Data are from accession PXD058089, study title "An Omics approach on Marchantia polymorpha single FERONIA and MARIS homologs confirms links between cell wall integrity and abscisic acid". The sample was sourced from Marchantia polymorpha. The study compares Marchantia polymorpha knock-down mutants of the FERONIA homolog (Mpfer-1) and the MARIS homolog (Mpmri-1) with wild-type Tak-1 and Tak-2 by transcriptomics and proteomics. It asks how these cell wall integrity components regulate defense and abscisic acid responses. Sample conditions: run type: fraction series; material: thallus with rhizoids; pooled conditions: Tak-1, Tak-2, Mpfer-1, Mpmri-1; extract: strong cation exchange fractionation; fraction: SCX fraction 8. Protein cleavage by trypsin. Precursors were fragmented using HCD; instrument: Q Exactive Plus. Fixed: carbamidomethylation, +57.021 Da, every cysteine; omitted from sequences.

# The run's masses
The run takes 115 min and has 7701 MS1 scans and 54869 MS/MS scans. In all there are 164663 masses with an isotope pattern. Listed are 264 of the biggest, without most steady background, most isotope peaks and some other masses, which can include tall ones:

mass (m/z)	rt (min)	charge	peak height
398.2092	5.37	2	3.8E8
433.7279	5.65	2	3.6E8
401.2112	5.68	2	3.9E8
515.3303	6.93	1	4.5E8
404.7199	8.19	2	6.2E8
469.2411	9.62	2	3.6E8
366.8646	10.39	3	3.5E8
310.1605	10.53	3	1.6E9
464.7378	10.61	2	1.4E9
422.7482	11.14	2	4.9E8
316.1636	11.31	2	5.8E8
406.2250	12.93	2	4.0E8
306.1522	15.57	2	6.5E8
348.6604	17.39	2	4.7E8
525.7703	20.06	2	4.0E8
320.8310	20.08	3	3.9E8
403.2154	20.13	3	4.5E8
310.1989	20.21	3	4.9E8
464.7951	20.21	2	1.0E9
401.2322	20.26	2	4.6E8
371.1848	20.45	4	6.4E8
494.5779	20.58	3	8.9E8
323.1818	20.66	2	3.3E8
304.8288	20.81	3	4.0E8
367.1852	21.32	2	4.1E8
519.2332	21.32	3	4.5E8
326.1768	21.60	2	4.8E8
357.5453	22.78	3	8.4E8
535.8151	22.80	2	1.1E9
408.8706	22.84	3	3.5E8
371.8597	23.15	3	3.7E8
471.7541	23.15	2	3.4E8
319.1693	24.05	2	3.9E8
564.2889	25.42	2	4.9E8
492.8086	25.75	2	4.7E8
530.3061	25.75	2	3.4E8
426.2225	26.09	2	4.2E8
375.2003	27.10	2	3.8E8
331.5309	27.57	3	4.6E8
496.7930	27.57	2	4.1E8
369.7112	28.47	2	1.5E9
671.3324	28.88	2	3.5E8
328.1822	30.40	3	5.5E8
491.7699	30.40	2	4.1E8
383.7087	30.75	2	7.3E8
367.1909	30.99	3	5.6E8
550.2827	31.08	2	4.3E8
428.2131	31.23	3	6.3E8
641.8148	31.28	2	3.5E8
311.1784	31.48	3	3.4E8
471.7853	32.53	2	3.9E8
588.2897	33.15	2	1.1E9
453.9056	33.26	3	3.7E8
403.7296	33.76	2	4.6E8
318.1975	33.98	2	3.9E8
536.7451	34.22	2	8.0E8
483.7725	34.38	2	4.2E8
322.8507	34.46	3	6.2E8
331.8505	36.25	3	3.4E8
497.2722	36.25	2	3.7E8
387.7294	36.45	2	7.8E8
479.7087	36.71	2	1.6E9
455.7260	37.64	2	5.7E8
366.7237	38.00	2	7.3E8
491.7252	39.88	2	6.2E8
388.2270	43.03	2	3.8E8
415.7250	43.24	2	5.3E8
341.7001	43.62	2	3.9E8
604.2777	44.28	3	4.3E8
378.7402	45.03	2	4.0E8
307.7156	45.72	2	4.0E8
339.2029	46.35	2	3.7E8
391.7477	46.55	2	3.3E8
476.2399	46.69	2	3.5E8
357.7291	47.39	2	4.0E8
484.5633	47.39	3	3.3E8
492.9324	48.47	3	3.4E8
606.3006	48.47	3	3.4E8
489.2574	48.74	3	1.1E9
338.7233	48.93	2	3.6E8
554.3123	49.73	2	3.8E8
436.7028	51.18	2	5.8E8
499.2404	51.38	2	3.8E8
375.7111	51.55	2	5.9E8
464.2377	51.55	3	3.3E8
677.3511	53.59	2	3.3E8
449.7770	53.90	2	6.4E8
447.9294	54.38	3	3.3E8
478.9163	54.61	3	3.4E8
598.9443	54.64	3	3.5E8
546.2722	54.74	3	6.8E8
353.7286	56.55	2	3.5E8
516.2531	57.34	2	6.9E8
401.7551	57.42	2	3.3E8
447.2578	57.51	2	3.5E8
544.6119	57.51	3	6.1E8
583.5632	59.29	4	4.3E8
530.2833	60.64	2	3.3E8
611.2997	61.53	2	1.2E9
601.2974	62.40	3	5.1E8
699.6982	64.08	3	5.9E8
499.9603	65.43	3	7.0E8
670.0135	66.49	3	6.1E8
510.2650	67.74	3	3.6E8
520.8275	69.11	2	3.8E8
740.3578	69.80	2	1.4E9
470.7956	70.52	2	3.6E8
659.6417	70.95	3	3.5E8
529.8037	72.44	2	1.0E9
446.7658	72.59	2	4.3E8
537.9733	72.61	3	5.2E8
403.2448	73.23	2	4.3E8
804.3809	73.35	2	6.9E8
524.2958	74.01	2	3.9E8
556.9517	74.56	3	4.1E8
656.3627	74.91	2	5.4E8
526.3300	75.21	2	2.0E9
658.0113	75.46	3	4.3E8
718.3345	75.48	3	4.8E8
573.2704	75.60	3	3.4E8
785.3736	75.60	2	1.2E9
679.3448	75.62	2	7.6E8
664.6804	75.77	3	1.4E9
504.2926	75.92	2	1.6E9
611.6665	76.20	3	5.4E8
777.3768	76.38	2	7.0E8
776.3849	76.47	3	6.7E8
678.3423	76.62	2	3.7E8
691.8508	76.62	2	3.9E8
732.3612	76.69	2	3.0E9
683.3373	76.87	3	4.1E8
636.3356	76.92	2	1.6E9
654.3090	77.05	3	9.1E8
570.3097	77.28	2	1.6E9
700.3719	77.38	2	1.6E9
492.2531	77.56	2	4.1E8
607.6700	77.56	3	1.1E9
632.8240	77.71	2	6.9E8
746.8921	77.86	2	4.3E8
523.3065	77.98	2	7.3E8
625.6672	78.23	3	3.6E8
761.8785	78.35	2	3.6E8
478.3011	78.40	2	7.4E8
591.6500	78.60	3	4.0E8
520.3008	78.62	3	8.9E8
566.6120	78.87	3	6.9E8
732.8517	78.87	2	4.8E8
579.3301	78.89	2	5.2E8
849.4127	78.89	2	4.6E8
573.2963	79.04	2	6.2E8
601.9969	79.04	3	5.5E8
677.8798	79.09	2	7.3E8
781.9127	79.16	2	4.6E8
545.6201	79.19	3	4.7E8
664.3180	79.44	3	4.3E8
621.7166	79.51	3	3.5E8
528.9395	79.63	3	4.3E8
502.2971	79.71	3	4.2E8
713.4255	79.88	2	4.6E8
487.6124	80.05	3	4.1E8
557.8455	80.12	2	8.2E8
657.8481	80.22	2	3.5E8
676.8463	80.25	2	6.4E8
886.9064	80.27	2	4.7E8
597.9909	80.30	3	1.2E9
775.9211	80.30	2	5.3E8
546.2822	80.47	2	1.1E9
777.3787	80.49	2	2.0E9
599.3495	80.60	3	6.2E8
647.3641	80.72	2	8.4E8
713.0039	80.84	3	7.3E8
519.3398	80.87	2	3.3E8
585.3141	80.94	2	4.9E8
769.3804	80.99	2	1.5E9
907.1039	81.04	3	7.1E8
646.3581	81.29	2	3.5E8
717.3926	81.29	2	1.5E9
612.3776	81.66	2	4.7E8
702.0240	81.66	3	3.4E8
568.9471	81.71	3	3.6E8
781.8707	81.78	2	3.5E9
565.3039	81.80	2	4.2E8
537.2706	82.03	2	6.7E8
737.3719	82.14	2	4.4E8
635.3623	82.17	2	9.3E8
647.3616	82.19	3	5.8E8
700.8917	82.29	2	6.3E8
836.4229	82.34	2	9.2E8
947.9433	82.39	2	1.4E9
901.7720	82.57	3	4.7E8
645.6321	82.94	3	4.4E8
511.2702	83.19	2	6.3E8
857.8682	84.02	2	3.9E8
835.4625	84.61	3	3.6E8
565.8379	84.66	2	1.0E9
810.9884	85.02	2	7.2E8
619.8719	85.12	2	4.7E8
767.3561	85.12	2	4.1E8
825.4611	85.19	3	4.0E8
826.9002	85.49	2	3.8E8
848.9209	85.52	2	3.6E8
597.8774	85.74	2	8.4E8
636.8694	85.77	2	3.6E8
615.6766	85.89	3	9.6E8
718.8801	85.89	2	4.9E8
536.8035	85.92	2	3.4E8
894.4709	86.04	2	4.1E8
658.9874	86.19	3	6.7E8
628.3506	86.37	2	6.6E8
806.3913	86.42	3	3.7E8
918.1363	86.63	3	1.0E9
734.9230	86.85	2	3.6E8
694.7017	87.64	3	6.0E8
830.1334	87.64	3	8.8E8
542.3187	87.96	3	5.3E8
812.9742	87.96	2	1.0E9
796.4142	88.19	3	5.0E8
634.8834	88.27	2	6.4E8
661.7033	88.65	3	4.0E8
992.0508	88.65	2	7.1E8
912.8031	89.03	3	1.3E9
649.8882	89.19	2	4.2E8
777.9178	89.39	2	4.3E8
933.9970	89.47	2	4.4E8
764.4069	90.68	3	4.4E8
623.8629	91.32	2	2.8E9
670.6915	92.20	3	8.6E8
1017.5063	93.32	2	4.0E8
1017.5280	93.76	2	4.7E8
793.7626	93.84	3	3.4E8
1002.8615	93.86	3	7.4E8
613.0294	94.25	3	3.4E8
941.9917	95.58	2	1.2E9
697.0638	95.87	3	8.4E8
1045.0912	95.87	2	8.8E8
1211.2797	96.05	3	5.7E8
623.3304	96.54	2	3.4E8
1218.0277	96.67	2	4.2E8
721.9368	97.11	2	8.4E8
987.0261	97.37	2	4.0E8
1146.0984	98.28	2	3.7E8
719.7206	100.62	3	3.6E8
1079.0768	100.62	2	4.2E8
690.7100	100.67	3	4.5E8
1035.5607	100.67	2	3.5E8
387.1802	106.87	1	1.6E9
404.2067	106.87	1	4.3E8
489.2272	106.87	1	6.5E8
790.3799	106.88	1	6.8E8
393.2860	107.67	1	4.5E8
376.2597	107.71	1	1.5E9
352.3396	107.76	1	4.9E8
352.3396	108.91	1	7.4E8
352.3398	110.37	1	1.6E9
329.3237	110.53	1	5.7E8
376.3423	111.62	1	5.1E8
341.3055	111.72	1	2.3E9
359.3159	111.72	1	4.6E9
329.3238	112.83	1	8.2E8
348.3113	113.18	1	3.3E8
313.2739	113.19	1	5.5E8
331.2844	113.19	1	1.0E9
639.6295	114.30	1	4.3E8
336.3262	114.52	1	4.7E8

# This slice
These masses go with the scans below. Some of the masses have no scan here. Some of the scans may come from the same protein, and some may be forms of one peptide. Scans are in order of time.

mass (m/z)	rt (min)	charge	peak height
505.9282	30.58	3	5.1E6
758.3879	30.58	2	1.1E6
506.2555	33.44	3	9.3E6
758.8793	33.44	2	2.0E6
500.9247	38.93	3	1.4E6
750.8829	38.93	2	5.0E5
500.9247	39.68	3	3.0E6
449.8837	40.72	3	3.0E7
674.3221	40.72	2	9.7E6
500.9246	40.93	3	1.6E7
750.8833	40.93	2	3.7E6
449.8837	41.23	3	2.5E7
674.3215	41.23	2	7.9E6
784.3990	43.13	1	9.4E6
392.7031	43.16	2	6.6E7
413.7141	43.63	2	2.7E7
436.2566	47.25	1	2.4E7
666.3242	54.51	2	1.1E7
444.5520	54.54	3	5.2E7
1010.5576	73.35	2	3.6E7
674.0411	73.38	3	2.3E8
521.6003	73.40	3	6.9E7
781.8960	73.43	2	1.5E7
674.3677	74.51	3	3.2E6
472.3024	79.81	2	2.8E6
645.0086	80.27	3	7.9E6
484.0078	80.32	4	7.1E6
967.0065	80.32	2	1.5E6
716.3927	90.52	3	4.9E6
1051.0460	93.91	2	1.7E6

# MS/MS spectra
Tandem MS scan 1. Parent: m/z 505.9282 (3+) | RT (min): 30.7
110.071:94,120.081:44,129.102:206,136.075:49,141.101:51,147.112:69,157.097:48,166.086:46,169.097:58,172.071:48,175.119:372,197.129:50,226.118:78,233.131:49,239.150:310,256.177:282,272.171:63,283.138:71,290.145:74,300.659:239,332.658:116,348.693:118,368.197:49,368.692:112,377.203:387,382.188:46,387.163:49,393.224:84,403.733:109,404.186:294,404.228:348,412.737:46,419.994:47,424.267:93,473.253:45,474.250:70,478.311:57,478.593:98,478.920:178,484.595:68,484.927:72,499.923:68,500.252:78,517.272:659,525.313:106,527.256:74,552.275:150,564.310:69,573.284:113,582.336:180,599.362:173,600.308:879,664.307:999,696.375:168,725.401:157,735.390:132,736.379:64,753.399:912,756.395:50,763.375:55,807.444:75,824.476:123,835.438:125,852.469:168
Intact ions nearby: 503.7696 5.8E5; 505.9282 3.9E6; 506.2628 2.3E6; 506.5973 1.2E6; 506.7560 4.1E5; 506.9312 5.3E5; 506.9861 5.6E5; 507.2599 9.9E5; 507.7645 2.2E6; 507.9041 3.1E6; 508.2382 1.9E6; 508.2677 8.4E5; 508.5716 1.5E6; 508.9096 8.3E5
What each peak is: 175.119 y1, 290.145 y2, 404.186 y3, 517.272 y4, 664.307 y5, 332.658 y5 2+, 763.375 y6, 382.188 y6 2+, 256.177 b2, 424.267 b4, 525.313 b5, 582.336 b6, 696.375 b7, 348.693 b7 2+, 753.399 b8, 377.203 b8 2+, 852.469 b9, 500.252 b10 2+, 387.163 y3-NH3, 600.308 y5-CH4SO, 300.659 y5-CH4SO 2+, 756.395 y7-CH4SO, 239.150 b2-NH3, 735.390 b8-H2O, 736.379 b8-NH3, 368.197 b8-H2O 2+, 368.692 b8-NH3 2+, 835.438 b9-NH3, 725.401 a8, 824.476 a9, 484.595 prec-CH4SO 3+, 499.923 prec-H2O 3+, 129.102 internal GV-CO, 141.101 internal PA-CO, 157.097 internal GV, 169.097 internal PA, 172.071 internal GN, 484.927 prec-CH4SO 3+ M+1
Plausible peptides: {"VRPATGNGVM(+15.99)LNDR": "99%"}

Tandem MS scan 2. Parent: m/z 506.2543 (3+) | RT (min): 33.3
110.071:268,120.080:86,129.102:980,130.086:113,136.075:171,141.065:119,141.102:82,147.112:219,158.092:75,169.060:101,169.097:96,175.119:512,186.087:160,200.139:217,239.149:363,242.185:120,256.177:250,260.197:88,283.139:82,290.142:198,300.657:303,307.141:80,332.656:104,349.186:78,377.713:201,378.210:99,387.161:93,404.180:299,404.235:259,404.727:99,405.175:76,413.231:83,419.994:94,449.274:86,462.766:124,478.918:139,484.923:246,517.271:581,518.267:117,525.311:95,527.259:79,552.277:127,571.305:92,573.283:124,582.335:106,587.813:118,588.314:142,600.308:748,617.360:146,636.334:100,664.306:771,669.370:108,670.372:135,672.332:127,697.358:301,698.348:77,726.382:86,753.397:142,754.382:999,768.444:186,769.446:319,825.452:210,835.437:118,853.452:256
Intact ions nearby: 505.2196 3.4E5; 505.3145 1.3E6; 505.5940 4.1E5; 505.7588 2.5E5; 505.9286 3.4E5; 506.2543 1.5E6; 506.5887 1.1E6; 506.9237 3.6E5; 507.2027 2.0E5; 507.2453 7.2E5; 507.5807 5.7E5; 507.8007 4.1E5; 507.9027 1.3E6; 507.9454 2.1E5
Against scan 1, the neutral mass is about 0.98 Da heavier. Recurring here: that scan's b2, b5, b6, y1, y2, y4, y5 and y5 2+. Shifted by that mass, divided by the ion's charge: scan 1's b7 to 697.358, b7 2+ to 349.186, b8 to 754.382, b9 to 853.452.
What each peak is: 175.119 y1, 290.142 y2, 517.271 y4, 664.306 y5, 332.656 y5 2+, 256.177 b2, 525.311 b5, 582.335 b6, 697.358 b7, 349.186 b7 2+, 754.382 b8, 853.452 b9, 158.092 y1-NH3, 387.161 y3-NH3, 600.308 y5-CH4SO, 300.657 y5-CH4SO 2+, 239.149 b2-NH3, 120.080 b2-NH3 2+, 835.437 b9-H2O, 669.370 a7, 726.382 a8, 825.452 a9, 484.923 prec-CH4SO 3+
Plausible peptides: {"VRPATGN(+0.98)GVM(+15.99)LNDR": "99%"}

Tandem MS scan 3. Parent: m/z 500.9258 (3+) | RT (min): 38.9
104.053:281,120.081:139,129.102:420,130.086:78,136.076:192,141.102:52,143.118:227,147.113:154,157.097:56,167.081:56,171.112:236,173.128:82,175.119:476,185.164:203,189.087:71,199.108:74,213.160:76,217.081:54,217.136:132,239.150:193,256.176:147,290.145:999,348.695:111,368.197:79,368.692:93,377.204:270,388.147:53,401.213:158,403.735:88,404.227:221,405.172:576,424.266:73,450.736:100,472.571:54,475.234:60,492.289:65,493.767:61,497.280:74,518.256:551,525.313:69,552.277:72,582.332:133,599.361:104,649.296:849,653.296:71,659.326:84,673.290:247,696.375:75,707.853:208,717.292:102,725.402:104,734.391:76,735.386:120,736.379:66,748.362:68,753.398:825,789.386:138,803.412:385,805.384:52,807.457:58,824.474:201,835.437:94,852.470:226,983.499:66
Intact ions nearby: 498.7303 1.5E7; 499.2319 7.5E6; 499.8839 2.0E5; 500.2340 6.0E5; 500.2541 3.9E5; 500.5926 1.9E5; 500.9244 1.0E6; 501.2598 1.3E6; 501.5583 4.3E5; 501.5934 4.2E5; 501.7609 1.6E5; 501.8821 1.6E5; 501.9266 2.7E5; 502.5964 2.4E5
Against scan 2, the neutral mass is about 15.99 Da lighter. Recurring here: that scan's b2, b5, b6, y1 and y2.
What each peak is: 175.119 y1, 290.145 y2, 405.172 y3, 518.256 y4, 649.296 y5, 748.362 y6, 805.384 y7, 256.176 b2, 424.266 b4, 525.313 b5, 582.332 b6, 696.375 b7, 348.695 b7 2+, 753.398 b8, 377.204 b8 2+, 852.470 b9, 983.499 b10, 388.147 y3-NH3, 239.150 b2-NH3, 120.081 b2-NH3 2+, 735.386 b8-H2O, 736.379 b8-NH3, 368.197 b8-H2O 2+, 368.692 b8-NH3 2+, 835.437 b9-NH3, 725.402 a8, 824.474 a9, 129.102 internal GV-CO, 157.097 internal GV, 104.053 M immonium
Plausible peptides: {"VRPATGNGVMLN(+0.98)DR": "99%"}

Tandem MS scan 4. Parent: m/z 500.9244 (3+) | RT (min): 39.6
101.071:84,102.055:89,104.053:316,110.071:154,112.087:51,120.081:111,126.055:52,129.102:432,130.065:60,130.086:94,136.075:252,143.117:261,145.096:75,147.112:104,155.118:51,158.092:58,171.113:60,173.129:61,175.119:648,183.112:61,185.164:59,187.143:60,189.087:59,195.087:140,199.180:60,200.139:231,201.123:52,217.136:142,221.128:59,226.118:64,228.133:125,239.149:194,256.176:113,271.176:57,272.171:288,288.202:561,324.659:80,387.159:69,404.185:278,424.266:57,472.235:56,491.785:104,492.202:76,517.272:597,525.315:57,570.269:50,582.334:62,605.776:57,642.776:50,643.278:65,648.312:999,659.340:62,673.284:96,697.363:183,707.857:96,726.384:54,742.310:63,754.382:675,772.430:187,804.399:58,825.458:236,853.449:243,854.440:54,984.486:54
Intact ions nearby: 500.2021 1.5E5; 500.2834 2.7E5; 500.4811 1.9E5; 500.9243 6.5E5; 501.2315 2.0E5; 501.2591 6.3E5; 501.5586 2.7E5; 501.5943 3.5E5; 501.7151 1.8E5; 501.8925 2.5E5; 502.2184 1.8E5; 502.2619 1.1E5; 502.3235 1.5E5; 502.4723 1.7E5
Same precursor as scan 3. A modification may sit on another residue here, which would move the fragments between the two sites. Recurring here: scan 3's b2, b4, b5, b6 and y1.
What each peak is: 175.119 y1, 404.185 y3, 517.272 y4, 648.312 y5, 324.659 y5 2+, 804.399 y7, 256.176 b2, 424.266 b4, 525.315 b5, 582.334 b6, 697.363 b7, 754.382 b8, 853.449 b9, 984.486 b10, 158.092 y1-NH3, 387.159 y3-NH3, 239.149 b2-NH3, 120.081 b2-NH3 2+, 726.384 a8, 825.458 a9, 200.139 internal LN-CO, 228.133 internal LN, 104.053 M immonium, 112.087 R-NH3 immonium
Plausible peptides: {"VRPATGN(+0.98)GVMLNDR": "99%"}

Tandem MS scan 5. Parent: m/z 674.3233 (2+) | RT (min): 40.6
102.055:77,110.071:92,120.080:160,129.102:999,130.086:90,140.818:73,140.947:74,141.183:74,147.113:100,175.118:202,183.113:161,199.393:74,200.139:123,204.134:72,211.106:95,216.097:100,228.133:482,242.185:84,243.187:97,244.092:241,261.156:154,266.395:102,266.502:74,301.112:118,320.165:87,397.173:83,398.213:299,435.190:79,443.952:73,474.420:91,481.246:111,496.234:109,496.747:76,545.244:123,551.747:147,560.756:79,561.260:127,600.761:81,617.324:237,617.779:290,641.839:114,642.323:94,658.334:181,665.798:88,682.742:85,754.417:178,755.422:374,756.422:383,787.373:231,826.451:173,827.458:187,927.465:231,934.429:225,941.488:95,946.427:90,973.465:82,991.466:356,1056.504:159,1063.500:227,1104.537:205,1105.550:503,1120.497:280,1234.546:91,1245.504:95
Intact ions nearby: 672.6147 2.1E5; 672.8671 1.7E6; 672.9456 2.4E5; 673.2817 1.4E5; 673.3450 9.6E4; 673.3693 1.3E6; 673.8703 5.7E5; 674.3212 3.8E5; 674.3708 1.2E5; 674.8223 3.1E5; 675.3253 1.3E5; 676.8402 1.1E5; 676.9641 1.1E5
What each peak is: 147.113 y1, 204.134 y2, 261.156 y3, 398.213 y4, 545.244 y5, 658.334 y6, 787.373 y7, 934.429 y8, 991.466 y9, 496.234 y9 2+, 1120.497 y10, 560.756 y10 2+, 1234.546 y11, 617.779 y11 2+, 228.133 b2, 561.260 b5, 129.102 y1-H2O, 130.086 y1-NH3, 481.246 y5-CH4SO, 927.465 y9-CH4SO, 973.465 y9-H2O, 1056.504 y10-CH4SO, 551.747 y10-H2O 2+, 211.106 b2-NH3, 397.173 b4-NH3, 200.139 a2, 642.323 prec-CH4SO 2+, 665.798 prec-NH3 2+, 301.112 internal NEG, 102.055 E immonium, 110.071 H immonium, 120.080 F immonium
Plausible peptides: {"INEGFELM(+15.99)HGGK": "99%"}

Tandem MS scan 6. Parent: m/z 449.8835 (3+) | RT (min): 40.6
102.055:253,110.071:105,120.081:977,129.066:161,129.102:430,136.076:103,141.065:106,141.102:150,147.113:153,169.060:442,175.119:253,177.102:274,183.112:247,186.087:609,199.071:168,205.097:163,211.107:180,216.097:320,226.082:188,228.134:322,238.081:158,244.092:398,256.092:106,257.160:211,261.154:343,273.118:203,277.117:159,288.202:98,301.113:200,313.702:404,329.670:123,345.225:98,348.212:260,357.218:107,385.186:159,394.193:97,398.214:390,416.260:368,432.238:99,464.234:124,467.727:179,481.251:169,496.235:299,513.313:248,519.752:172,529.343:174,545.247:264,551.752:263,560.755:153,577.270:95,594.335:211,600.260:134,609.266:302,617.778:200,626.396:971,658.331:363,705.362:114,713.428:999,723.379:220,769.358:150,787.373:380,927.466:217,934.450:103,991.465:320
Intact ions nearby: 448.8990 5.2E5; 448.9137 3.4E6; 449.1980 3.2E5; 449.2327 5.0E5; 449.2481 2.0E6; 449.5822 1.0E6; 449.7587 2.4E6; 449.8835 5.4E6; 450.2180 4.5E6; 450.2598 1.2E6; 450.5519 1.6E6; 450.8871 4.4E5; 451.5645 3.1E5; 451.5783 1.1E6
Same neutral mass as scan 5, in a different charge state and at about the same time. Shared peaks include scan 5's y5, y6, y7, y8, y9, y9 2+, y10 2+ and y11 2+.
What each peak is: 147.113 y1, 261.154 y3, 398.214 y4, 545.247 y5, 658.331 y6, 329.670 y6 2+, 787.373 y7, 394.193 y7 2+, 934.450 y8, 467.727 y8 2+, 991.465 y9, 496.235 y9 2+, 560.755 y10 2+, 617.778 y11 2+, 228.134 b2, 129.102 y1-H2O, 481.251 y5-CH4SO, 594.335 y6-CH4SO, 723.379 y7-CH4SO, 769.358 y7-H2O, 385.186 y7-H2O 2+, 927.466 y9-CH4SO, 464.234 y9-CH4SO 2+, 551.752 y10-H2O 2+, 609.266 y11-NH3 2+, 211.107 b2-NH3, 301.113 internal NEG, 102.055 E immonium, 110.071 H immonium, 120.081 F immonium
Plausible peptides: {"INEGFELM(+15.99)HGGK": "99%"}

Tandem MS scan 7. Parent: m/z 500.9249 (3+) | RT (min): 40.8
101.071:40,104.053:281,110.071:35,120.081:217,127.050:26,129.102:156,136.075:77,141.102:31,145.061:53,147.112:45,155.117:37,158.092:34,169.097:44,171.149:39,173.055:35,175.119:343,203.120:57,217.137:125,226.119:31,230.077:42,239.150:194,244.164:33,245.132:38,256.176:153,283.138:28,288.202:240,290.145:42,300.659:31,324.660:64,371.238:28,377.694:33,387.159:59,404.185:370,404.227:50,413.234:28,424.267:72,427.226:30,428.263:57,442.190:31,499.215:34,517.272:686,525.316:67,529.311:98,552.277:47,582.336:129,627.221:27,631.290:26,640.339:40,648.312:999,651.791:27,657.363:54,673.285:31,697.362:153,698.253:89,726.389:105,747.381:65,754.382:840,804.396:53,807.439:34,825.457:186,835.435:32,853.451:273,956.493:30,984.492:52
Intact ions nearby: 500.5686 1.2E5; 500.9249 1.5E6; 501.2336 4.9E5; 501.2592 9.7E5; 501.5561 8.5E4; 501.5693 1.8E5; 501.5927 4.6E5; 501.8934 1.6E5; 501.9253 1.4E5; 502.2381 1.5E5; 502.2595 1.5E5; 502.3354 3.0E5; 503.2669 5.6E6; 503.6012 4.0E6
Same precursor as scan 4. Shared peaks include scan 4's b9, b10, y1, y3, y4, y5, y5 2+ and y7.
What each peak is: 175.119 y1, 290.145 y2, 404.185 y3, 517.272 y4, 648.312 y5, 324.660 y5 2+, 747.381 y6, 804.396 y7, 256.176 b2, 424.267 b4, 525.316 b5, 582.336 b6, 697.362 b7, 754.382 b8, 377.694 b8 2+, 853.451 b9, 427.226 b9 2+, 984.492 b10, 158.092 y1-NH3, 387.159 y3-NH3, 631.290 y5-NH3, 239.150 b2-NH3, 120.081 b2-NH3 2+, 835.435 b9-H2O, 726.389 a8, 825.457 a9, 956.493 a10, 141.102 internal PA-CO, 145.061 internal GN(+0.98)-CO, 169.097 internal PA, 173.055 internal GN(+0.98), 217.137 internal ML-CO, 230.077 internal ND, 245.132 internal ML, 442.190 internal PATGN(+0.98), 499.215 internal PATGN(+0.98)G, 104.053 M immonium
Plausible peptides: {"VRPATGN(+0.98)GVMLNDR": "99%"}

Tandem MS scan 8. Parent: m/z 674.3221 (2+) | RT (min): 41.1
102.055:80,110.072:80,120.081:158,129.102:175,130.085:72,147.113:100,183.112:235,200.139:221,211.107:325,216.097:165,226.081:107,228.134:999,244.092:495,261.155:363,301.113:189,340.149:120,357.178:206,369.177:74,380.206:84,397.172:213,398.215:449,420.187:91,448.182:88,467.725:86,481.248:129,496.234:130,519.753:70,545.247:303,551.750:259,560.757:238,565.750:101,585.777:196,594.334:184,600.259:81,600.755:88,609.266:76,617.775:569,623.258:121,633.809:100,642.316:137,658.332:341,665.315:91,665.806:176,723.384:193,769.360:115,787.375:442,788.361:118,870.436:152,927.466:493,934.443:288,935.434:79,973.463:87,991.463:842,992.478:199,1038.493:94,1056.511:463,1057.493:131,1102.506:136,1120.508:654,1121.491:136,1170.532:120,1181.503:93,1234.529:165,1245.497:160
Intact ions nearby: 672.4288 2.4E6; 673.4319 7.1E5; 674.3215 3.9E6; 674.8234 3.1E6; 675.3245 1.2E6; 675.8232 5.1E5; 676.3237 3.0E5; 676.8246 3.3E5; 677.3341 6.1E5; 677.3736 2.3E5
The same neutral mass as scan 6, in a different charge state and at about the same time. Shared peaks include scan 6's y6, y7, y8, y8 2+, y9, y9 2+, y10 2+ and y11 2+.
What each peak is: 147.113 y1, 261.155 y3, 398.215 y4, 545.247 y5, 658.332 y6, 787.375 y7, 934.443 y8, 467.725 y8 2+, 991.463 y9, 496.234 y9 2+, 1120.508 y10, 560.757 y10 2+, 617.775 y11 2+, 228.134 b2, 357.178 b3, 129.102 y1-H2O, 130.085 y1-NH3, 380.206 y4-H2O, 481.248 y5-CH4SO, 594.334 y6-CH4SO, 769.360 y7-H2O, 927.466 y9-CH4SO, 973.463 y9-H2O, 1056.511 y10-CH4SO, 1102.506 y10-H2O, 551.750 y10-H2O 2+, 585.777 y11-CH4SO 2+, 609.266 y11-NH3 2+, 211.107 b2-NH3, 340.149 b3-NH3, 397.172 b4-NH3, 200.139 a2, 665.315 prec-H2O 2+, 665.806 prec-NH3 2+, 216.097 internal NE-CO, 226.081 internal NE-H2O, 244.092 internal NE, 301.113 internal NEG, 448.182 internal NEGF, 102.055 E immonium, 110.072 H immonium, 120.081 F immonium
Plausible peptides: {"INEGFELM(+15.99)HGGK": "99%"}

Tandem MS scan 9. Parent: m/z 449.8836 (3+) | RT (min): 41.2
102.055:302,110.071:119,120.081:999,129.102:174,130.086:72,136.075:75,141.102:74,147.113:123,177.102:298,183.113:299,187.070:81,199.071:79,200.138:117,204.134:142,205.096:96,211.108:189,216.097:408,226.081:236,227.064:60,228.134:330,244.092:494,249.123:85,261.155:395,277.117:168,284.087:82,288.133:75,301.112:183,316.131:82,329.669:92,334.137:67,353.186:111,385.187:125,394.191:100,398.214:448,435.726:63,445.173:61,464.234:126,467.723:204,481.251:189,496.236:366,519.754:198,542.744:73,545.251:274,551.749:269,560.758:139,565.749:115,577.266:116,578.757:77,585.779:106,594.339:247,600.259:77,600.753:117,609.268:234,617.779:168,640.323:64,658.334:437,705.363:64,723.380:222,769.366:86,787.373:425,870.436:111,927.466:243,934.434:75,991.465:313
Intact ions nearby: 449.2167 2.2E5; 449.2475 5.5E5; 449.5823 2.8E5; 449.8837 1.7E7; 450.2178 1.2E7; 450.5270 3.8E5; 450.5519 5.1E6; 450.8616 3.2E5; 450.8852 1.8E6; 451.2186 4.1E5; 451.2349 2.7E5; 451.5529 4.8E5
Same precursor as scan 6. The peaks in common include scan 6's y7, y7 2+, y8, y8 2+, y9, y9 2+, y10 2+ and y11 2+.
What each peak is: 147.113 y1, 204.134 y2, 261.155 y3, 398.214 y4, 545.251 y5, 658.334 y6, 329.669 y6 2+, 787.373 y7, 394.191 y7 2+, 934.434 y8, 467.723 y8 2+, 991.465 y9, 496.236 y9 2+, 560.758 y10 2+, 617.779 y11 2+, 228.134 b2, 129.102 y1-H2O, 130.086 y1-NH3, 481.251 y5-CH4SO, 594.339 y6-CH4SO, 723.380 y7-CH4SO, 769.366 y7-H2O, 385.187 y7-H2O 2+, 435.726 y8-CH4SO 2+, 927.466 y9-CH4SO, 464.234 y9-CH4SO 2+, 551.749 y10-H2O 2+, 585.779 y11-CH4SO 2+, 609.268 y11-NH3 2+, 211.108 b2-NH3, 200.138 a2, 177.102 internal GF-CO, 187.070 internal EG, 205.096 internal GF, 216.097 internal NE-CO, 226.081 internal NE-H2O, 244.092 internal NE, 249.123 internal FE-CO, 277.117 internal FE, 301.112 internal NEG, 316.131 internal EGF-H2O, 334.137 internal EGF, 102.055 E immonium, 110.071 H immonium, 120.081 F immonium
Plausible peptides: {"INEGFELM(+15.99)HGGK": "99%"}

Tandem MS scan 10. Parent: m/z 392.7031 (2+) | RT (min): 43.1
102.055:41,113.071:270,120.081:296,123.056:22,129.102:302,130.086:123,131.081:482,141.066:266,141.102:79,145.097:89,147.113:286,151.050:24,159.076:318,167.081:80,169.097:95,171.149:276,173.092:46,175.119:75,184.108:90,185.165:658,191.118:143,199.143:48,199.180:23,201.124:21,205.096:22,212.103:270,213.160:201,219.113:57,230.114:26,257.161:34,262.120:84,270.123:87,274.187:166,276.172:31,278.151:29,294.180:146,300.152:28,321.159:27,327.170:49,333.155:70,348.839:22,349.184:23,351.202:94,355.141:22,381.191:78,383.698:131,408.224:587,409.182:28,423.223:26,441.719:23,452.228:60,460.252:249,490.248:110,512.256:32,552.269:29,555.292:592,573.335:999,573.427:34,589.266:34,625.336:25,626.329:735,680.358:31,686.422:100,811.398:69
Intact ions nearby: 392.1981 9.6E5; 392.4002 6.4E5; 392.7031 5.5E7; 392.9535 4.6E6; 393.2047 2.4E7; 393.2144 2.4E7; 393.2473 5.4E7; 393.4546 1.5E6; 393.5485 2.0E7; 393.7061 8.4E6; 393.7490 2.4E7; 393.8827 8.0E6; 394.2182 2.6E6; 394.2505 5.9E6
What each peak is: 147.113 y1, 294.180 y2, 351.202 y3, 408.224 y4, 555.292 y5, 278.151 y5 2+, 626.329 y6, 159.076 b2, 230.114 b3, 129.102 y1-H2O, 130.086 y1-NH3, 276.172 y2-H2O, 141.066 b2-H2O, 212.103 b3-H2O, 131.081 a2, 383.698 prec-H2O 2+, 145.097 internal TA-CO, 173.092 internal TA, 191.118 internal AF-CO, 205.096 internal FG, 219.113 internal AF, 262.120 internal FGG, 333.155 internal AFGG, 120.081 F immonium
Plausible peptides: {"GTAFGGFK": "99%"}

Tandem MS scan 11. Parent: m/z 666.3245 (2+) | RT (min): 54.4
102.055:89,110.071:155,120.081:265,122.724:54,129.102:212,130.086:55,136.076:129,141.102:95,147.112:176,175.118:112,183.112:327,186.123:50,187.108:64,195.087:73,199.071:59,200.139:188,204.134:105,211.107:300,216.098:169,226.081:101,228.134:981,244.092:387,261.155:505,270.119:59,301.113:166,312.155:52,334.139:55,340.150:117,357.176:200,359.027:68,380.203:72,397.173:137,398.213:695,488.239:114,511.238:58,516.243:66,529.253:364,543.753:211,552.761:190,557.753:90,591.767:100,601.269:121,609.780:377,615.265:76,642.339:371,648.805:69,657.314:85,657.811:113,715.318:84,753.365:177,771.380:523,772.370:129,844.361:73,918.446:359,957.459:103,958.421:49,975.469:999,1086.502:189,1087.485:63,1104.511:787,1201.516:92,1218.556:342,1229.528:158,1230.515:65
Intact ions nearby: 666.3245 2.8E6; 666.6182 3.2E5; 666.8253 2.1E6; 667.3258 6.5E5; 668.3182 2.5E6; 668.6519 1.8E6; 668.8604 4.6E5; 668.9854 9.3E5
Against scan 6, the neutral mass is about 15.99 Da lighter. The peaks in common include that scan's b2, y1, y3 and y4. Moved by the same mass: scan 6's y5 to 529.253, y6 to 642.339, y7 to 771.380, y8 to 918.446, y9 to 975.469.
What each peak is: 147.112 y1, 204.134 y2, 261.155 y3, 398.213 y4, 529.253 y5, 642.339 y6, 771.380 y7, 918.446 y8, 975.469 y9, 488.239 y9 2+, 1104.511 y10, 552.761 y10 2+, 1218.556 y11, 609.780 y11 2+, 228.134 b2, 357.176 b3, 129.102 y1-H2O, 130.086 y1-NH3, 186.123 y2-H2O, 187.108 y2-NH3, 380.203 y4-H2O, 753.365 y7-H2O, 957.459 y9-H2O, 1086.502 y10-H2O, 1087.485 y10-NH3, 543.753 y10-H2O 2+, 1201.516 y11-NH3, 601.269 y11-NH3 2+, 211.107 b2-NH3, 340.150 b3-NH3, 397.173 b4-NH3, 200.139 a2, 657.314 prec-H2O 2+, 657.811 prec-NH3 2+, 195.087 internal HG, 216.098 internal NE-CO, 226.081 internal NE-H2O, 244.092 internal NE, 301.113 internal NEG, 334.139 internal EGF, 102.055 E immonium, 110.071 H immonium, 120.081 F immonium
Plausible peptides: {"INEGFELMHGGK": "99%"}

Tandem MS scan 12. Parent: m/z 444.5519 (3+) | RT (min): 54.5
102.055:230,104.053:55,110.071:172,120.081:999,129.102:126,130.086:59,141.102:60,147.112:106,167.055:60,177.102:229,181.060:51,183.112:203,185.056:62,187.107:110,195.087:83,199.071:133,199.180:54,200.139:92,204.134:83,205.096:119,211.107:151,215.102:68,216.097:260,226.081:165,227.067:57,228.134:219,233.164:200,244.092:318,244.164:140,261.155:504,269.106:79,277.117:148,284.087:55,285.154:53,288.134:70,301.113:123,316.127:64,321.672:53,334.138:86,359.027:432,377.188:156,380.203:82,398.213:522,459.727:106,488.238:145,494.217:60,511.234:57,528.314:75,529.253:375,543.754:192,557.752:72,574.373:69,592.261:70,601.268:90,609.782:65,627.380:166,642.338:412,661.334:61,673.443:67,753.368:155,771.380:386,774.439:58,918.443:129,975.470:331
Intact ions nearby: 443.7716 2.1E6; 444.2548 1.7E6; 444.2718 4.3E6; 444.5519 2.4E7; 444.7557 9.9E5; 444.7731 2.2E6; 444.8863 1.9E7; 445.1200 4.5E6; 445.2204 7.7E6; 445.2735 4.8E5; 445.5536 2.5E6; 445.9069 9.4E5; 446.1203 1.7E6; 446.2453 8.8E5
Same neutral mass as scan 11, in a different charge state and at about the same time. Shared peaks include scan 11's y4, y5, y6, y7, y8, y9, y9 2+ and y11 2+.
What each peak is: 147.112 y1, 204.134 y2, 261.155 y3, 398.213 y4, 529.253 y5, 642.338 y6, 321.672 y6 2+, 771.380 y7, 918.443 y8, 459.727 y8 2+, 975.470 y9, 488.238 y9 2+, 609.782 y11 2+, 228.134 b2, 129.102 y1-H2O, 130.086 y1-NH3, 187.107 y2-NH3, 380.203 y4-H2O, 753.368 y7-H2O, 377.188 y7-H2O 2+, 543.754 y10-H2O 2+, 601.268 y11-NH3 2+, 211.107 b2-NH3, 200.139 a2, 177.102 internal GF-CO, 195.087 internal HG, 205.096 internal GF, 216.097 internal NE-CO, 226.081 internal NE-H2O, 244.092 internal NE, 269.106 internal MH, 277.117 internal FE, 301.113 internal NEG, 316.127 internal EGF-H2O, 334.138 internal EGF, 511.234 internal ELMH, 102.055 E immonium, 104.053 M immonium, 110.071 H immonium, 120.081 F immonium
Plausible peptides: {"INEGFELMHGGK": "99%"}

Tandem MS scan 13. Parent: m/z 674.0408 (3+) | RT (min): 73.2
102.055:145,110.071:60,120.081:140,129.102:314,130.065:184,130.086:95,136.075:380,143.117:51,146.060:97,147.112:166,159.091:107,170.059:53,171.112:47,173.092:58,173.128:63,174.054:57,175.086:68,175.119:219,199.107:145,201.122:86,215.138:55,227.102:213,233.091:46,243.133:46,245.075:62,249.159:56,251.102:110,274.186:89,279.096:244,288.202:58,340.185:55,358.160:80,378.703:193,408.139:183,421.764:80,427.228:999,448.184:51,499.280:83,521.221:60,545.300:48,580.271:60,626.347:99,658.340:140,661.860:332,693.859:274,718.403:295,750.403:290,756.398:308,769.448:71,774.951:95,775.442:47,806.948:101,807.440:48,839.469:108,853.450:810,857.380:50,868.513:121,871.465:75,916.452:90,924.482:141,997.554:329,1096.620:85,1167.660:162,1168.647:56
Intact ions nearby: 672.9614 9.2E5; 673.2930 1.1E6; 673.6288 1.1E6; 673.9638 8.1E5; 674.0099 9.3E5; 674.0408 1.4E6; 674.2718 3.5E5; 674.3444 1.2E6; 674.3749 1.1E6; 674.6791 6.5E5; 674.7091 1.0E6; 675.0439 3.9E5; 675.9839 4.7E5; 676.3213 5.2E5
What each peak is: 175.119 y1, 274.186 y2, 756.398 y7, 378.703 y7 2+, 853.450 y8, 427.228 y8 2+, 924.482 y9, 769.448 b7, 868.513 b8, 997.554 b9, 499.280 b9 2+, 1096.620 b10, 1167.660 b11, 580.271 internal PPQAGE, 102.055 E immonium
Plausible peptides: {"KPLSIETVEVAPPQAGEVR": "90%"}

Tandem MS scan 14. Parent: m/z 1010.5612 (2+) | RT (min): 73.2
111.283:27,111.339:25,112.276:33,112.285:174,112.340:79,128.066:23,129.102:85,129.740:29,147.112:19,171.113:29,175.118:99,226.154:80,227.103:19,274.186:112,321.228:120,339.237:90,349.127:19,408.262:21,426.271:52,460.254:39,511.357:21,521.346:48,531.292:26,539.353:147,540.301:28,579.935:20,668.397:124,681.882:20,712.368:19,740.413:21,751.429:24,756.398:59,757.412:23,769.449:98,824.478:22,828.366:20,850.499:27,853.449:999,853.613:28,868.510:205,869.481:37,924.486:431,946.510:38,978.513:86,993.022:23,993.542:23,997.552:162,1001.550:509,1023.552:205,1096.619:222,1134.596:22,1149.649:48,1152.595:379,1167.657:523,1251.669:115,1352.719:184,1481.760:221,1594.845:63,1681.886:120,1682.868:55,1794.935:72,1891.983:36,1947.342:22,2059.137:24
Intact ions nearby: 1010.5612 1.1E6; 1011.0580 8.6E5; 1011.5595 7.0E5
The same neutral mass as scan 13, in a different charge state and at about the same time. Shared peaks include scan 13's b9, b10, b11, y1, y2, y7, y8 and y9.
What each peak is: 175.118 y1, 274.186 y2, 460.254 y4, 531.292 y5, 756.398 y7, 853.449 y8, 924.486 y9, 1023.552 y10, 1152.595 y11, 1251.669 y12, 1352.719 y13, 1481.760 y14, 1594.845 y15, 1681.886 y16, 1794.935 y17, 1891.983 y18, 946.510 y18 2+, 226.154 b2, 339.237 b3, 426.271 b4, 539.353 b5, 668.397 b6, 769.449 b7, 868.510 b8, 997.552 b9, 1096.619 b10, 1167.657 b11, 1134.596 y11-H2O, 321.228 b3-H2O, 408.262 b4-H2O, 521.346 b5-H2O, 751.429 b7-H2O, 850.499 b8-H2O, 540.301 b10-NH3 2+, 1149.649 b11-H2O, 511.357 a5, 1001.550 prec-H2O 2+, 171.113 internal VA
Plausible peptides: {"KPLSIETVEVAPPQAGEVR": "99%"}

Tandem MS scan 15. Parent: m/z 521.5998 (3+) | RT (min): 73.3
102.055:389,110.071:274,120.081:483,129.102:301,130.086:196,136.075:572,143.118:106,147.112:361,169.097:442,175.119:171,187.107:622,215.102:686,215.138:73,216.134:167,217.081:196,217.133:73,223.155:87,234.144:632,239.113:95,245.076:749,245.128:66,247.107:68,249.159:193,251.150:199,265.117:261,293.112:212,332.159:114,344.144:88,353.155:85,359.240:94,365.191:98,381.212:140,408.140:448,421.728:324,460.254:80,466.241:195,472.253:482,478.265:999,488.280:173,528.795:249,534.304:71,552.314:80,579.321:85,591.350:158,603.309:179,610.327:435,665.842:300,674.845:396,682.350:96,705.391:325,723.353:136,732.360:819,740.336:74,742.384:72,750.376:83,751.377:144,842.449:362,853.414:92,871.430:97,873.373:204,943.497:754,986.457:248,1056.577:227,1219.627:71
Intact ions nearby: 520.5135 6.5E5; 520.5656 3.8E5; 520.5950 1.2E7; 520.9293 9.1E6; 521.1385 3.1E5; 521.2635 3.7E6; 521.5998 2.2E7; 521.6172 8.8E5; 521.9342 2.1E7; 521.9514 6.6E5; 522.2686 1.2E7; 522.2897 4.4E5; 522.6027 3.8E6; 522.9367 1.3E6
What each peak is: 147.112 y1, 234.144 y2, 381.212 y3, 478.265 y4, 591.350 y5, 705.391 y6, 842.449 y7, 421.728 y7 2+, 943.497 y8, 472.253 y8 2+, 1056.577 y9, 528.795 y9 2+, 610.327 y10 2+, 674.845 y11 2+, 732.360 y12 2+, 215.102 b2, 344.144 b3, 129.102 y1-H2O, 130.086 y1-NH3, 216.134 y2-H2O, 460.254 y4-H2O, 665.842 y11-H2O 2+, 723.353 y12-H2O 2+, 187.107 a2, 215.138 internal IT, 217.081 internal DE-CO, 217.133 internal PF-CO, 239.113 internal TH, 245.076 internal DE, 245.128 internal PF, 265.117 internal EY-CO, 293.112 internal EY, 332.159 internal PFS, 353.155 internal THN, 365.191 internal HNL, 408.140 internal DEY, 466.241 internal ITHN, 102.055 E immonium, 110.071 H immonium, 120.081 F immonium, 136.075 Y immonium
Plausible peptides: {"VDEYITHNLPFSK": "99%"}
Apparently also in the isolation window: HITTVEEFDEALR, 3+, precursor 520.59. Ions: 175.119 y1, 251.150 b2, 359.240 y3, 488.280 y4, 552.314 b5, 603.309 y5, 750.376 y6

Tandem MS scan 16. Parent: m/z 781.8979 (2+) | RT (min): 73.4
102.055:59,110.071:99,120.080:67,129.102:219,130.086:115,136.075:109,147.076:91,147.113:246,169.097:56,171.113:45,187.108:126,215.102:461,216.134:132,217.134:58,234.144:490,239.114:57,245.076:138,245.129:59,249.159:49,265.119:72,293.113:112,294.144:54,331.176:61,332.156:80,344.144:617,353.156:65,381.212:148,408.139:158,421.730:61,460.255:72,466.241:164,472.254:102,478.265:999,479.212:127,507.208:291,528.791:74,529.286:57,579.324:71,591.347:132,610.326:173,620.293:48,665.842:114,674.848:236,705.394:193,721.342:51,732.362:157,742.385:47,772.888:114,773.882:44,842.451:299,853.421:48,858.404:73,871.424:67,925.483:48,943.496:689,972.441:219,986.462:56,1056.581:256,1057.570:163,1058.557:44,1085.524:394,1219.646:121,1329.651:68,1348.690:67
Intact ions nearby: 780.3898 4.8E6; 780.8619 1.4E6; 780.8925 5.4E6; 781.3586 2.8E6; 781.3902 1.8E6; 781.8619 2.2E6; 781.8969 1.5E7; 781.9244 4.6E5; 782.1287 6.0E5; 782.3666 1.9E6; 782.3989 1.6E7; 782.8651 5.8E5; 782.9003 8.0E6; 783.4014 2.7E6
The same neutral mass as scan 15, in a different charge state and at about the same time. The peaks in common include that scan's y7 2+, y8, y8 2+, y9, y9 2+, y10 2+, y11 2+ and y12 2+.
What each peak is: 147.113 y1, 234.144 y2, 381.212 y3, 478.265 y4, 591.347 y5, 705.394 y6, 842.451 y7, 421.730 y7 2+, 943.496 y8, 472.254 y8 2+, 1056.581 y9, 528.791 y9 2+, 1219.646 y10, 610.326 y10 2+, 1348.690 y11, 674.848 y11 2+, 732.362 y12 2+, 215.102 b2, 344.144 b3, 507.208 b4, 620.293 b5, 721.342 b6, 858.404 b7, 972.441 b8, 1085.524 b9, 1329.651 b11, 129.102 y1-H2O, 130.086 y1-NH3, 216.134 y2-H2O, 460.255 y4-H2O, 925.483 y8-H2O, 665.842 y11-H2O 2+, 187.108 a2, 479.212 a4, 772.888 prec-H2O 2+, 217.134 internal PF-CO, 239.114 internal TH, 245.076 internal DE, 245.129 internal PF, 265.119 internal EY-CO, 293.113 internal EY, 353.156 internal THN, 408.139 internal DEY, 466.241 internal ITHN, 102.055 E immonium, 110.071 H immonium, 120.080 F immonium, 136.075 Y immonium
Plausible peptides: {"VDEYITHNLPFSK": "99%"}

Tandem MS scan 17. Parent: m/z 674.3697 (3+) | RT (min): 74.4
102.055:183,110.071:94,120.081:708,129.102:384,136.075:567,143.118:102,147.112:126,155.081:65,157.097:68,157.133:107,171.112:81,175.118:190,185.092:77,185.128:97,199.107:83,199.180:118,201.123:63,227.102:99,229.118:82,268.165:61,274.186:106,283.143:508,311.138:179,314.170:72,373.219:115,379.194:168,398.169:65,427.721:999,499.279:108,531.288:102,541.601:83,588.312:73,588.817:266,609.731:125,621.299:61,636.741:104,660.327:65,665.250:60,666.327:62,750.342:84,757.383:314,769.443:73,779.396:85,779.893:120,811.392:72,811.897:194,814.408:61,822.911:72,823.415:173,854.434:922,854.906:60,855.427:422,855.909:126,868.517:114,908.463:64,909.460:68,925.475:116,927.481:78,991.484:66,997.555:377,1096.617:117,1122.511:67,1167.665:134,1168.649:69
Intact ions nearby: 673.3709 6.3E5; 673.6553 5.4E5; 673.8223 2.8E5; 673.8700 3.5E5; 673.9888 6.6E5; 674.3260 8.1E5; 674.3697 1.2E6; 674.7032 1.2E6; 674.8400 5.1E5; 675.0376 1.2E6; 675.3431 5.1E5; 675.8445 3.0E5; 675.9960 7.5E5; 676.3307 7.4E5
Against scan 14, this peptide measures about 0.98 Da heavier. The peaks in common include that scan's b7, b8, b9, b10, b11, y1, y2 and y5. Moved by the same mass: scan 14's y7 to 757.383, y8 to 854.434, y9 to 925.475.
What each peak is: 175.118 y1, 274.186 y2, 531.288 y5, 660.327 y6, 757.383 y7, 379.194 y7 2+, 854.434 y8, 427.721 y8 2+, 925.475 y9, 769.443 b7, 868.517 b8, 997.555 b9, 499.279 b9 2+, 1096.617 b10, 1167.665 b11, 268.165 internal VAP, 102.055 E immonium
Plausible peptides: {"KPLSIETVEVAPPQ(+0.98)AGEVR": "98%"}

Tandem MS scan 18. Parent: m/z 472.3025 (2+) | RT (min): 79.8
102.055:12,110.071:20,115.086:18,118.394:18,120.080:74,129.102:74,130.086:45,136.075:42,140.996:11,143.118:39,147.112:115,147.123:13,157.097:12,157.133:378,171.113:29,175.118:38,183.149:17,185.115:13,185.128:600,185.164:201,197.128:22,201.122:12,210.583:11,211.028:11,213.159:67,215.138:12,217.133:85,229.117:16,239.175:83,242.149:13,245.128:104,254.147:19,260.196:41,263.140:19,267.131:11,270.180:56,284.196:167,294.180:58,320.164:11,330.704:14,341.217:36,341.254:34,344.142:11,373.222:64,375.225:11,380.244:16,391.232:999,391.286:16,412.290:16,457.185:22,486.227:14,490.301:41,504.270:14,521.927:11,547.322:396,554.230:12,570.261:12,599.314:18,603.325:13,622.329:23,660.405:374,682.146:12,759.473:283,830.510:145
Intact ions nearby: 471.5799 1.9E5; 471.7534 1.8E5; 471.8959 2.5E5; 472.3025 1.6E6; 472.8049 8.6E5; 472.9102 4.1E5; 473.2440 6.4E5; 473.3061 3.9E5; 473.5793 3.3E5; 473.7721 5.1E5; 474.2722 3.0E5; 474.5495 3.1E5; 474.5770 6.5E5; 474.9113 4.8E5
What each peak is: 147.112 y1, 294.180 y2, 391.232 y3, 490.301 y4, 547.322 y5, 660.405 y6, 330.704 y6 2+, 759.473 y7, 380.244 y7 2+, 830.510 y8, 185.128 b2, 284.196 b3, 129.102 y1-H2O, 130.086 y1-NH3, 373.222 y3-H2O, 157.133 a2, 143.118 internal AV-CO, 157.097 internal GV, 171.113 internal AV, 185.164 internal VI-CO, 197.128 internal VP, 213.159 internal VI, 217.133 internal PF-CO, 245.128 internal PF, 254.147 internal GVP, 270.180 internal VIG, 341.217 internal AVIG, 120.080 F immonium
Plausible peptides: {"LAVIGVPFK": "99%"}

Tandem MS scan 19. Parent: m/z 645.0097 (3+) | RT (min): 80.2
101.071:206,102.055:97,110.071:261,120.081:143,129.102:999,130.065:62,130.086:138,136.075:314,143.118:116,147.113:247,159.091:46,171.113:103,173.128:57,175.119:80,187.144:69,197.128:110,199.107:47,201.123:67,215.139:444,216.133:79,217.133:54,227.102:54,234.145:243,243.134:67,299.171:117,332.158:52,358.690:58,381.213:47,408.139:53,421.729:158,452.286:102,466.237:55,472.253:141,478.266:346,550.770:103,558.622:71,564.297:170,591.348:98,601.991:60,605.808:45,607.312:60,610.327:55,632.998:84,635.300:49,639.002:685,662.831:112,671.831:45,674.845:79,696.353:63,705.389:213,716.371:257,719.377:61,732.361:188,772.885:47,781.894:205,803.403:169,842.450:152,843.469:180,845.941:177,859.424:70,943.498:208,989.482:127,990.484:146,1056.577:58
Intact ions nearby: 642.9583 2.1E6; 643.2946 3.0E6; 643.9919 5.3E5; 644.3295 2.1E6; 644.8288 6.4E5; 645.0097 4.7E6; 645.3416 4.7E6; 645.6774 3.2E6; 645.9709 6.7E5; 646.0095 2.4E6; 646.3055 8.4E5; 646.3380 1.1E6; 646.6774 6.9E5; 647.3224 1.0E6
Compared with scan 16, the neutral mass is about 370.23 Da heavier. The peaks in common include that scan's y7, y7 2+, y8, y8 2+, y9, y10 2+, y11 2+ and y12 2+.
What each peak is: 147.113 y1, 234.145 y2, 381.213 y3, 478.266 y4, 591.348 y5, 705.389 y6, 842.450 y7, 421.729 y7 2+, 943.498 y8, 472.253 y8 2+, 1056.577 y9, 610.327 y10 2+, 674.845 y11 2+, 732.361 y12 2+, 781.894 y13 2+, 845.941 y14 2+, 564.297 y14 3+, 601.991 y15 3+, 243.134 b2, 671.831 b11 2+, 129.102 y1-H2O, 130.086 y1-NH3, 216.133 y2-H2O, 772.885 y13-H2O 2+, 452.286 b4-H2O, 696.353 b6-H2O, 859.424 b7-H2O, 605.808 b10-H2O 2+, 662.831 b11-H2O 2+, 719.377 b12-H2O 2+, 102.055 a1, 215.139 a2, 639.002 prec-H2O 3+, 332.158 internal PFS, 408.139 internal DEY, 466.237 internal ITHN, 110.071 H immonium, 120.081 F immonium, 136.075 Y immonium
Plausible peptides: {"EIKVDEYITHNLPFSK": "99%"}

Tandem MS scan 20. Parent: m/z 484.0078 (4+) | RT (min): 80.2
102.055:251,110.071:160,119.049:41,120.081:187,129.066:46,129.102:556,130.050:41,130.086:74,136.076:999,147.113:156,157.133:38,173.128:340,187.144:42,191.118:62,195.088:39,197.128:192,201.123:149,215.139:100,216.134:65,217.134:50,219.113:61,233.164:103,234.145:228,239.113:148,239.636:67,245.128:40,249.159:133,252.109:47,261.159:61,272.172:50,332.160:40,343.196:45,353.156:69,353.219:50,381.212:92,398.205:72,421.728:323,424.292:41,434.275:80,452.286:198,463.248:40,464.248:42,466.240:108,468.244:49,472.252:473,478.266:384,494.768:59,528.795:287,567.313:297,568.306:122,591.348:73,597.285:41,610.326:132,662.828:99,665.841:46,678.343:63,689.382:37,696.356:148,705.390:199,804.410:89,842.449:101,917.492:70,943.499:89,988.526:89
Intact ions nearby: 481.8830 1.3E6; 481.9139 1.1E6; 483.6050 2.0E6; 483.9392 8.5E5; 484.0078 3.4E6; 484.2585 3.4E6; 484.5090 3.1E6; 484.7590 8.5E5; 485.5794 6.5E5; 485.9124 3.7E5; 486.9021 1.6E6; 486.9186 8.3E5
The same neutral mass as scan 19, in a different charge state and at about the same time. Shared peaks include that scan's y4, y5, y6, y7, y7 2+, y8, y8 2+ and y10 2+.
What each peak is: 147.113 y1, 234.145 y2, 381.212 y3, 478.266 y4, 239.636 y4 2+, 591.348 y5, 705.390 y6, 842.449 y7, 421.728 y7 2+, 943.499 y8, 472.252 y8 2+, 528.795 y9 2+, 610.326 y10 2+, 129.102 y1-H2O, 130.086 y1-NH3, 216.134 y2-H2O, 463.248 y8-H2O 2+, 665.841 y11-H2O 2+, 353.219 b3-H2O, 452.286 b4-H2O, 567.313 b5-H2O, 696.356 b6-H2O, 662.828 b11-H2O 2+, 102.055 a1, 215.139 a2, 217.134 internal PF-CO, 239.113 internal TH, 245.128 internal PF, 252.109 internal HN, 332.160 internal PFS, 343.196 internal KVD, 353.156 internal THN, 466.240 internal ITHN, 110.071 H immonium, 120.081 F immonium, 136.076 Y immonium
Plausible peptides: {"EIKVDEYITHNLPFSK": "99%"}

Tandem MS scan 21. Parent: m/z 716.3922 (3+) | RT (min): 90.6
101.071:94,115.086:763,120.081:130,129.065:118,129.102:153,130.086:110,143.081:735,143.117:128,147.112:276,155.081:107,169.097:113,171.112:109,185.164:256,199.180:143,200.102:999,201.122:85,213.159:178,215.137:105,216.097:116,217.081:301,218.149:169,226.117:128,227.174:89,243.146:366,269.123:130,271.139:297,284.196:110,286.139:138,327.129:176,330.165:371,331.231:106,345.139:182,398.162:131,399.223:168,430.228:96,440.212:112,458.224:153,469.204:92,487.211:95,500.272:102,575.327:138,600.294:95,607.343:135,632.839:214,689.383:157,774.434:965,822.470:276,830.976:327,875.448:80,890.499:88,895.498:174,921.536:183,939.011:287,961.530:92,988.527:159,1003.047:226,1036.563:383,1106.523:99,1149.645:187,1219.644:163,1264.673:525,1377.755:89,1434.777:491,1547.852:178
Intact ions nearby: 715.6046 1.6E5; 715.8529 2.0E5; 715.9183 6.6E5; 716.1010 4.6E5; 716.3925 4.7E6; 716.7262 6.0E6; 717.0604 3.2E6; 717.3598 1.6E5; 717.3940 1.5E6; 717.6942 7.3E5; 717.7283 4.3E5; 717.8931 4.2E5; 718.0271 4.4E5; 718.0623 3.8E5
What each peak is: 147.112 y1, 218.149 y2, 331.231 y3, 607.343 y5, 822.470 y7, 921.536 y8, 1036.563 y9, 1149.645 y10, 575.327 y10 2+, 1264.673 y11, 632.839 y11 2+, 1377.755 y12, 689.383 y12 2+, 1434.777 y13, 1547.852 y14, 774.434 y14 2+, 830.976 y15 2+, 895.498 y16 2+, 939.011 y17 2+, 1003.047 y19 2+, 143.081 b2, 200.102 b3, 271.139 b4, 487.211 b6, 600.294 b7, 129.102 y1-H2O, 130.086 y1-NH3, 201.122 y2-NH3, 469.204 b6-H2O, 115.086 a2, 243.146 a4, 101.071 internal AG-CO, 129.065 internal AG, 143.117 internal IG-CO, 171.112 internal IG, 199.180 internal II-CO, 216.097 internal GAS, 217.081 internal SE, 227.174 internal II, 284.196 internal IIG, 286.139 internal GID, 330.165 internal SEI, 345.139 internal GASE, 399.223 internal IGID, 430.228 internal DVSK, 120.081 F immonium
Plausible peptides: {"AAGASEIIGIDIDVSKFELAK": "99%"}

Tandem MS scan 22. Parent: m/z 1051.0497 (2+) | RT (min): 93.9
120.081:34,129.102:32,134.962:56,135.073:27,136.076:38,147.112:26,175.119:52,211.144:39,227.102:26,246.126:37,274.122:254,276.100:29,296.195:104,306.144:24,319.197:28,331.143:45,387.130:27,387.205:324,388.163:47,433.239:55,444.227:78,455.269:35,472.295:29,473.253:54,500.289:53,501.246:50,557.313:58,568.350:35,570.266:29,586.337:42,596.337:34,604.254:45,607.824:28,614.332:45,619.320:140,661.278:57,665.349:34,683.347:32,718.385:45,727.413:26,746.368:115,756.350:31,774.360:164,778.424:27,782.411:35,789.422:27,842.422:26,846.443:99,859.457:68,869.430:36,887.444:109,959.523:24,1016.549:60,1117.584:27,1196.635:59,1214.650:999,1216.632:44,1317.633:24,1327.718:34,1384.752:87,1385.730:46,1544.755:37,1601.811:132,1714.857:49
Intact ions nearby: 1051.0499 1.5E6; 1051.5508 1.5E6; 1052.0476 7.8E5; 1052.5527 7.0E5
What each peak is: 147.112 y1, 319.197 y3, 433.239 y4, 619.320 y5, 718.385 y6, 789.422 y7, 846.443 y8, 959.523 y9, 1016.549 y10, 1117.584 y11, 1214.650 y12, 607.824 y12 2+, 1327.718 y13, 1384.752 y14, 1601.811 y16, 274.122 b2, 387.205 b3, 500.289 b4, 557.313 b5, 774.360 b7, 887.444 b8, 129.102 y1-H2O, 1196.635 y12-H2O, 756.350 b7-H2O, 869.430 b8-H2O, 246.126 a2, 472.295 a4, 746.368 a7, 211.144 internal IP, 331.143 internal LGC, 388.163 internal LGCG, 444.227 internal CLLG, 501.246 internal VWNT
Plausible peptides: {"ICLLGCGIPTGLGAVWNTAK": "99%"}

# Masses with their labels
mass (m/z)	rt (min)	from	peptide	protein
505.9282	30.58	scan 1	VRPATGNGVM(+15.99)LNDR	S-(hydroxymethyl)glutathione dehydrogenase (A0A176VY34)
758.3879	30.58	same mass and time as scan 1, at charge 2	VRPATGNGVM(+15.99)LNDR	S-(hydroxymethyl)glutathione dehydrogenase (A0A176VY34)
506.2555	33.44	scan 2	VRPATGN(+0.98)GVM(+15.99)LNDR	S-(hydroxymethyl)glutathione dehydrogenase (A0A176VY34)
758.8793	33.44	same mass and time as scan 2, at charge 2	VRPATGN(+0.98)GVM(+15.99)LNDR	S-(hydroxymethyl)glutathione dehydrogenase (A0A176VY34)
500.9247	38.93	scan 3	VRPATGNGVMLN(+0.98)DR	S-(hydroxymethyl)glutathione dehydrogenase (A0A176VY34)
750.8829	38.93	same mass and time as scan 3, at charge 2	VRPATGNGVMLN(+0.98)DR	S-(hydroxymethyl)glutathione dehydrogenase (A0A176VY34)
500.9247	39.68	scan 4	VRPATGN(+0.98)GVMLNDR	S-(hydroxymethyl)glutathione dehydrogenase (A0A176VY34)
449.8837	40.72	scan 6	INEGFELM(+15.99)HGGK	S-(hydroxymethyl)glutathione dehydrogenase (A0A176VY34)
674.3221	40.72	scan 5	INEGFELM(+15.99)HGGK	S-(hydroxymethyl)glutathione dehydrogenase (A0A176VY34)
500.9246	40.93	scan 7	VRPATGN(+0.98)GVMLNDR	S-(hydroxymethyl)glutathione dehydrogenase (A0A176VY34)
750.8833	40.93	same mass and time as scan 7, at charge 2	VRPATGN(+0.98)GVMLNDR	S-(hydroxymethyl)glutathione dehydrogenase (A0A176VY34)
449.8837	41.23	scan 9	INEGFELM(+15.99)HGGK	S-(hydroxymethyl)glutathione dehydrogenase (A0A176VY34)
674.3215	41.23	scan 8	INEGFELM(+15.99)HGGK	S-(hydroxymethyl)glutathione dehydrogenase (A0A176VY34)
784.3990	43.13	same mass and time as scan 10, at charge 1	GTAFGGFK	S-(hydroxymethyl)glutathione dehydrogenase (A0A176VY34)
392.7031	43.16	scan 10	GTAFGGFK	S-(hydroxymethyl)glutathione dehydrogenase (A0A176VY34)
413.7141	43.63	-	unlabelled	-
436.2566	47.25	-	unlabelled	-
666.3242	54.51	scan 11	INEGFELMHGGK	S-(hydroxymethyl)glutathione dehydrogenase (A0A176VY34)
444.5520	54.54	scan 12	INEGFELMHGGK	S-(hydroxymethyl)glutathione dehydrogenase (A0A176VY34)
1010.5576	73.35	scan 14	KPLSIETVEVAPPQAGEVR	S-(hydroxymethyl)glutathione dehydrogenase (A0A176VY34)
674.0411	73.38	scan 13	KPLSIETVEVAPPQAGEVR	S-(hydroxymethyl)glutathione dehydrogenase (A0A176VY34)
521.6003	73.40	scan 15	VDEYITHNLPFSK	S-(hydroxymethyl)glutathione dehydrogenase (A0A176VY34)
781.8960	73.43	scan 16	VDEYITHNLPFSK	S-(hydroxymethyl)glutathione dehydrogenase (A0A176VY34)
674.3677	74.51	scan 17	KPLSIETVEVAPPQ(+0.98)AGEVR	S-(hydroxymethyl)glutathione dehydrogenase (A0A176VY34)
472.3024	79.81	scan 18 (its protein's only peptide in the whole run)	LAVIGVPFK	Alpha-carbonic anhydrase domain-containing protein (A0A176WG23) (rests on one peptide)
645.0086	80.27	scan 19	EIKVDEYITHNLPFSK	S-(hydroxymethyl)glutathione dehydrogenase (A0A176VY34)
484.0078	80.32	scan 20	EIKVDEYITHNLPFSK	S-(hydroxymethyl)glutathione dehydrogenase (A0A176VY34)
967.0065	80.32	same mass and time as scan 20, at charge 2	EIKVDEYITHNLPFSK	S-(hydroxymethyl)glutathione dehydrogenase (A0A176VY34)
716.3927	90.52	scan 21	AAGASEIIGIDIDVSKFELAK	S-(hydroxymethyl)glutathione dehydrogenase (A0A176VY34)
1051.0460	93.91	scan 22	ICLLGCGIPTGLGAVWNTAK	S-(hydroxymethyl)glutathione dehydrogenase (A0A176VY34)

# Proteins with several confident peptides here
- Scans 1, 2, 3, 4, 5, 6, 7, 8, 9, 10, 11, 12, 13, 14, 15, 16, 17, 19, 20, 21 and 22: 8 peptides of S-(hydroxymethyl)glutathione dehydrogenase (AXG93_4368s1370, A0A176VY34). These scans cover residues 21-39, 117-130, 173-192, 217-237, 327-334 and 350-377 of its 387 residues.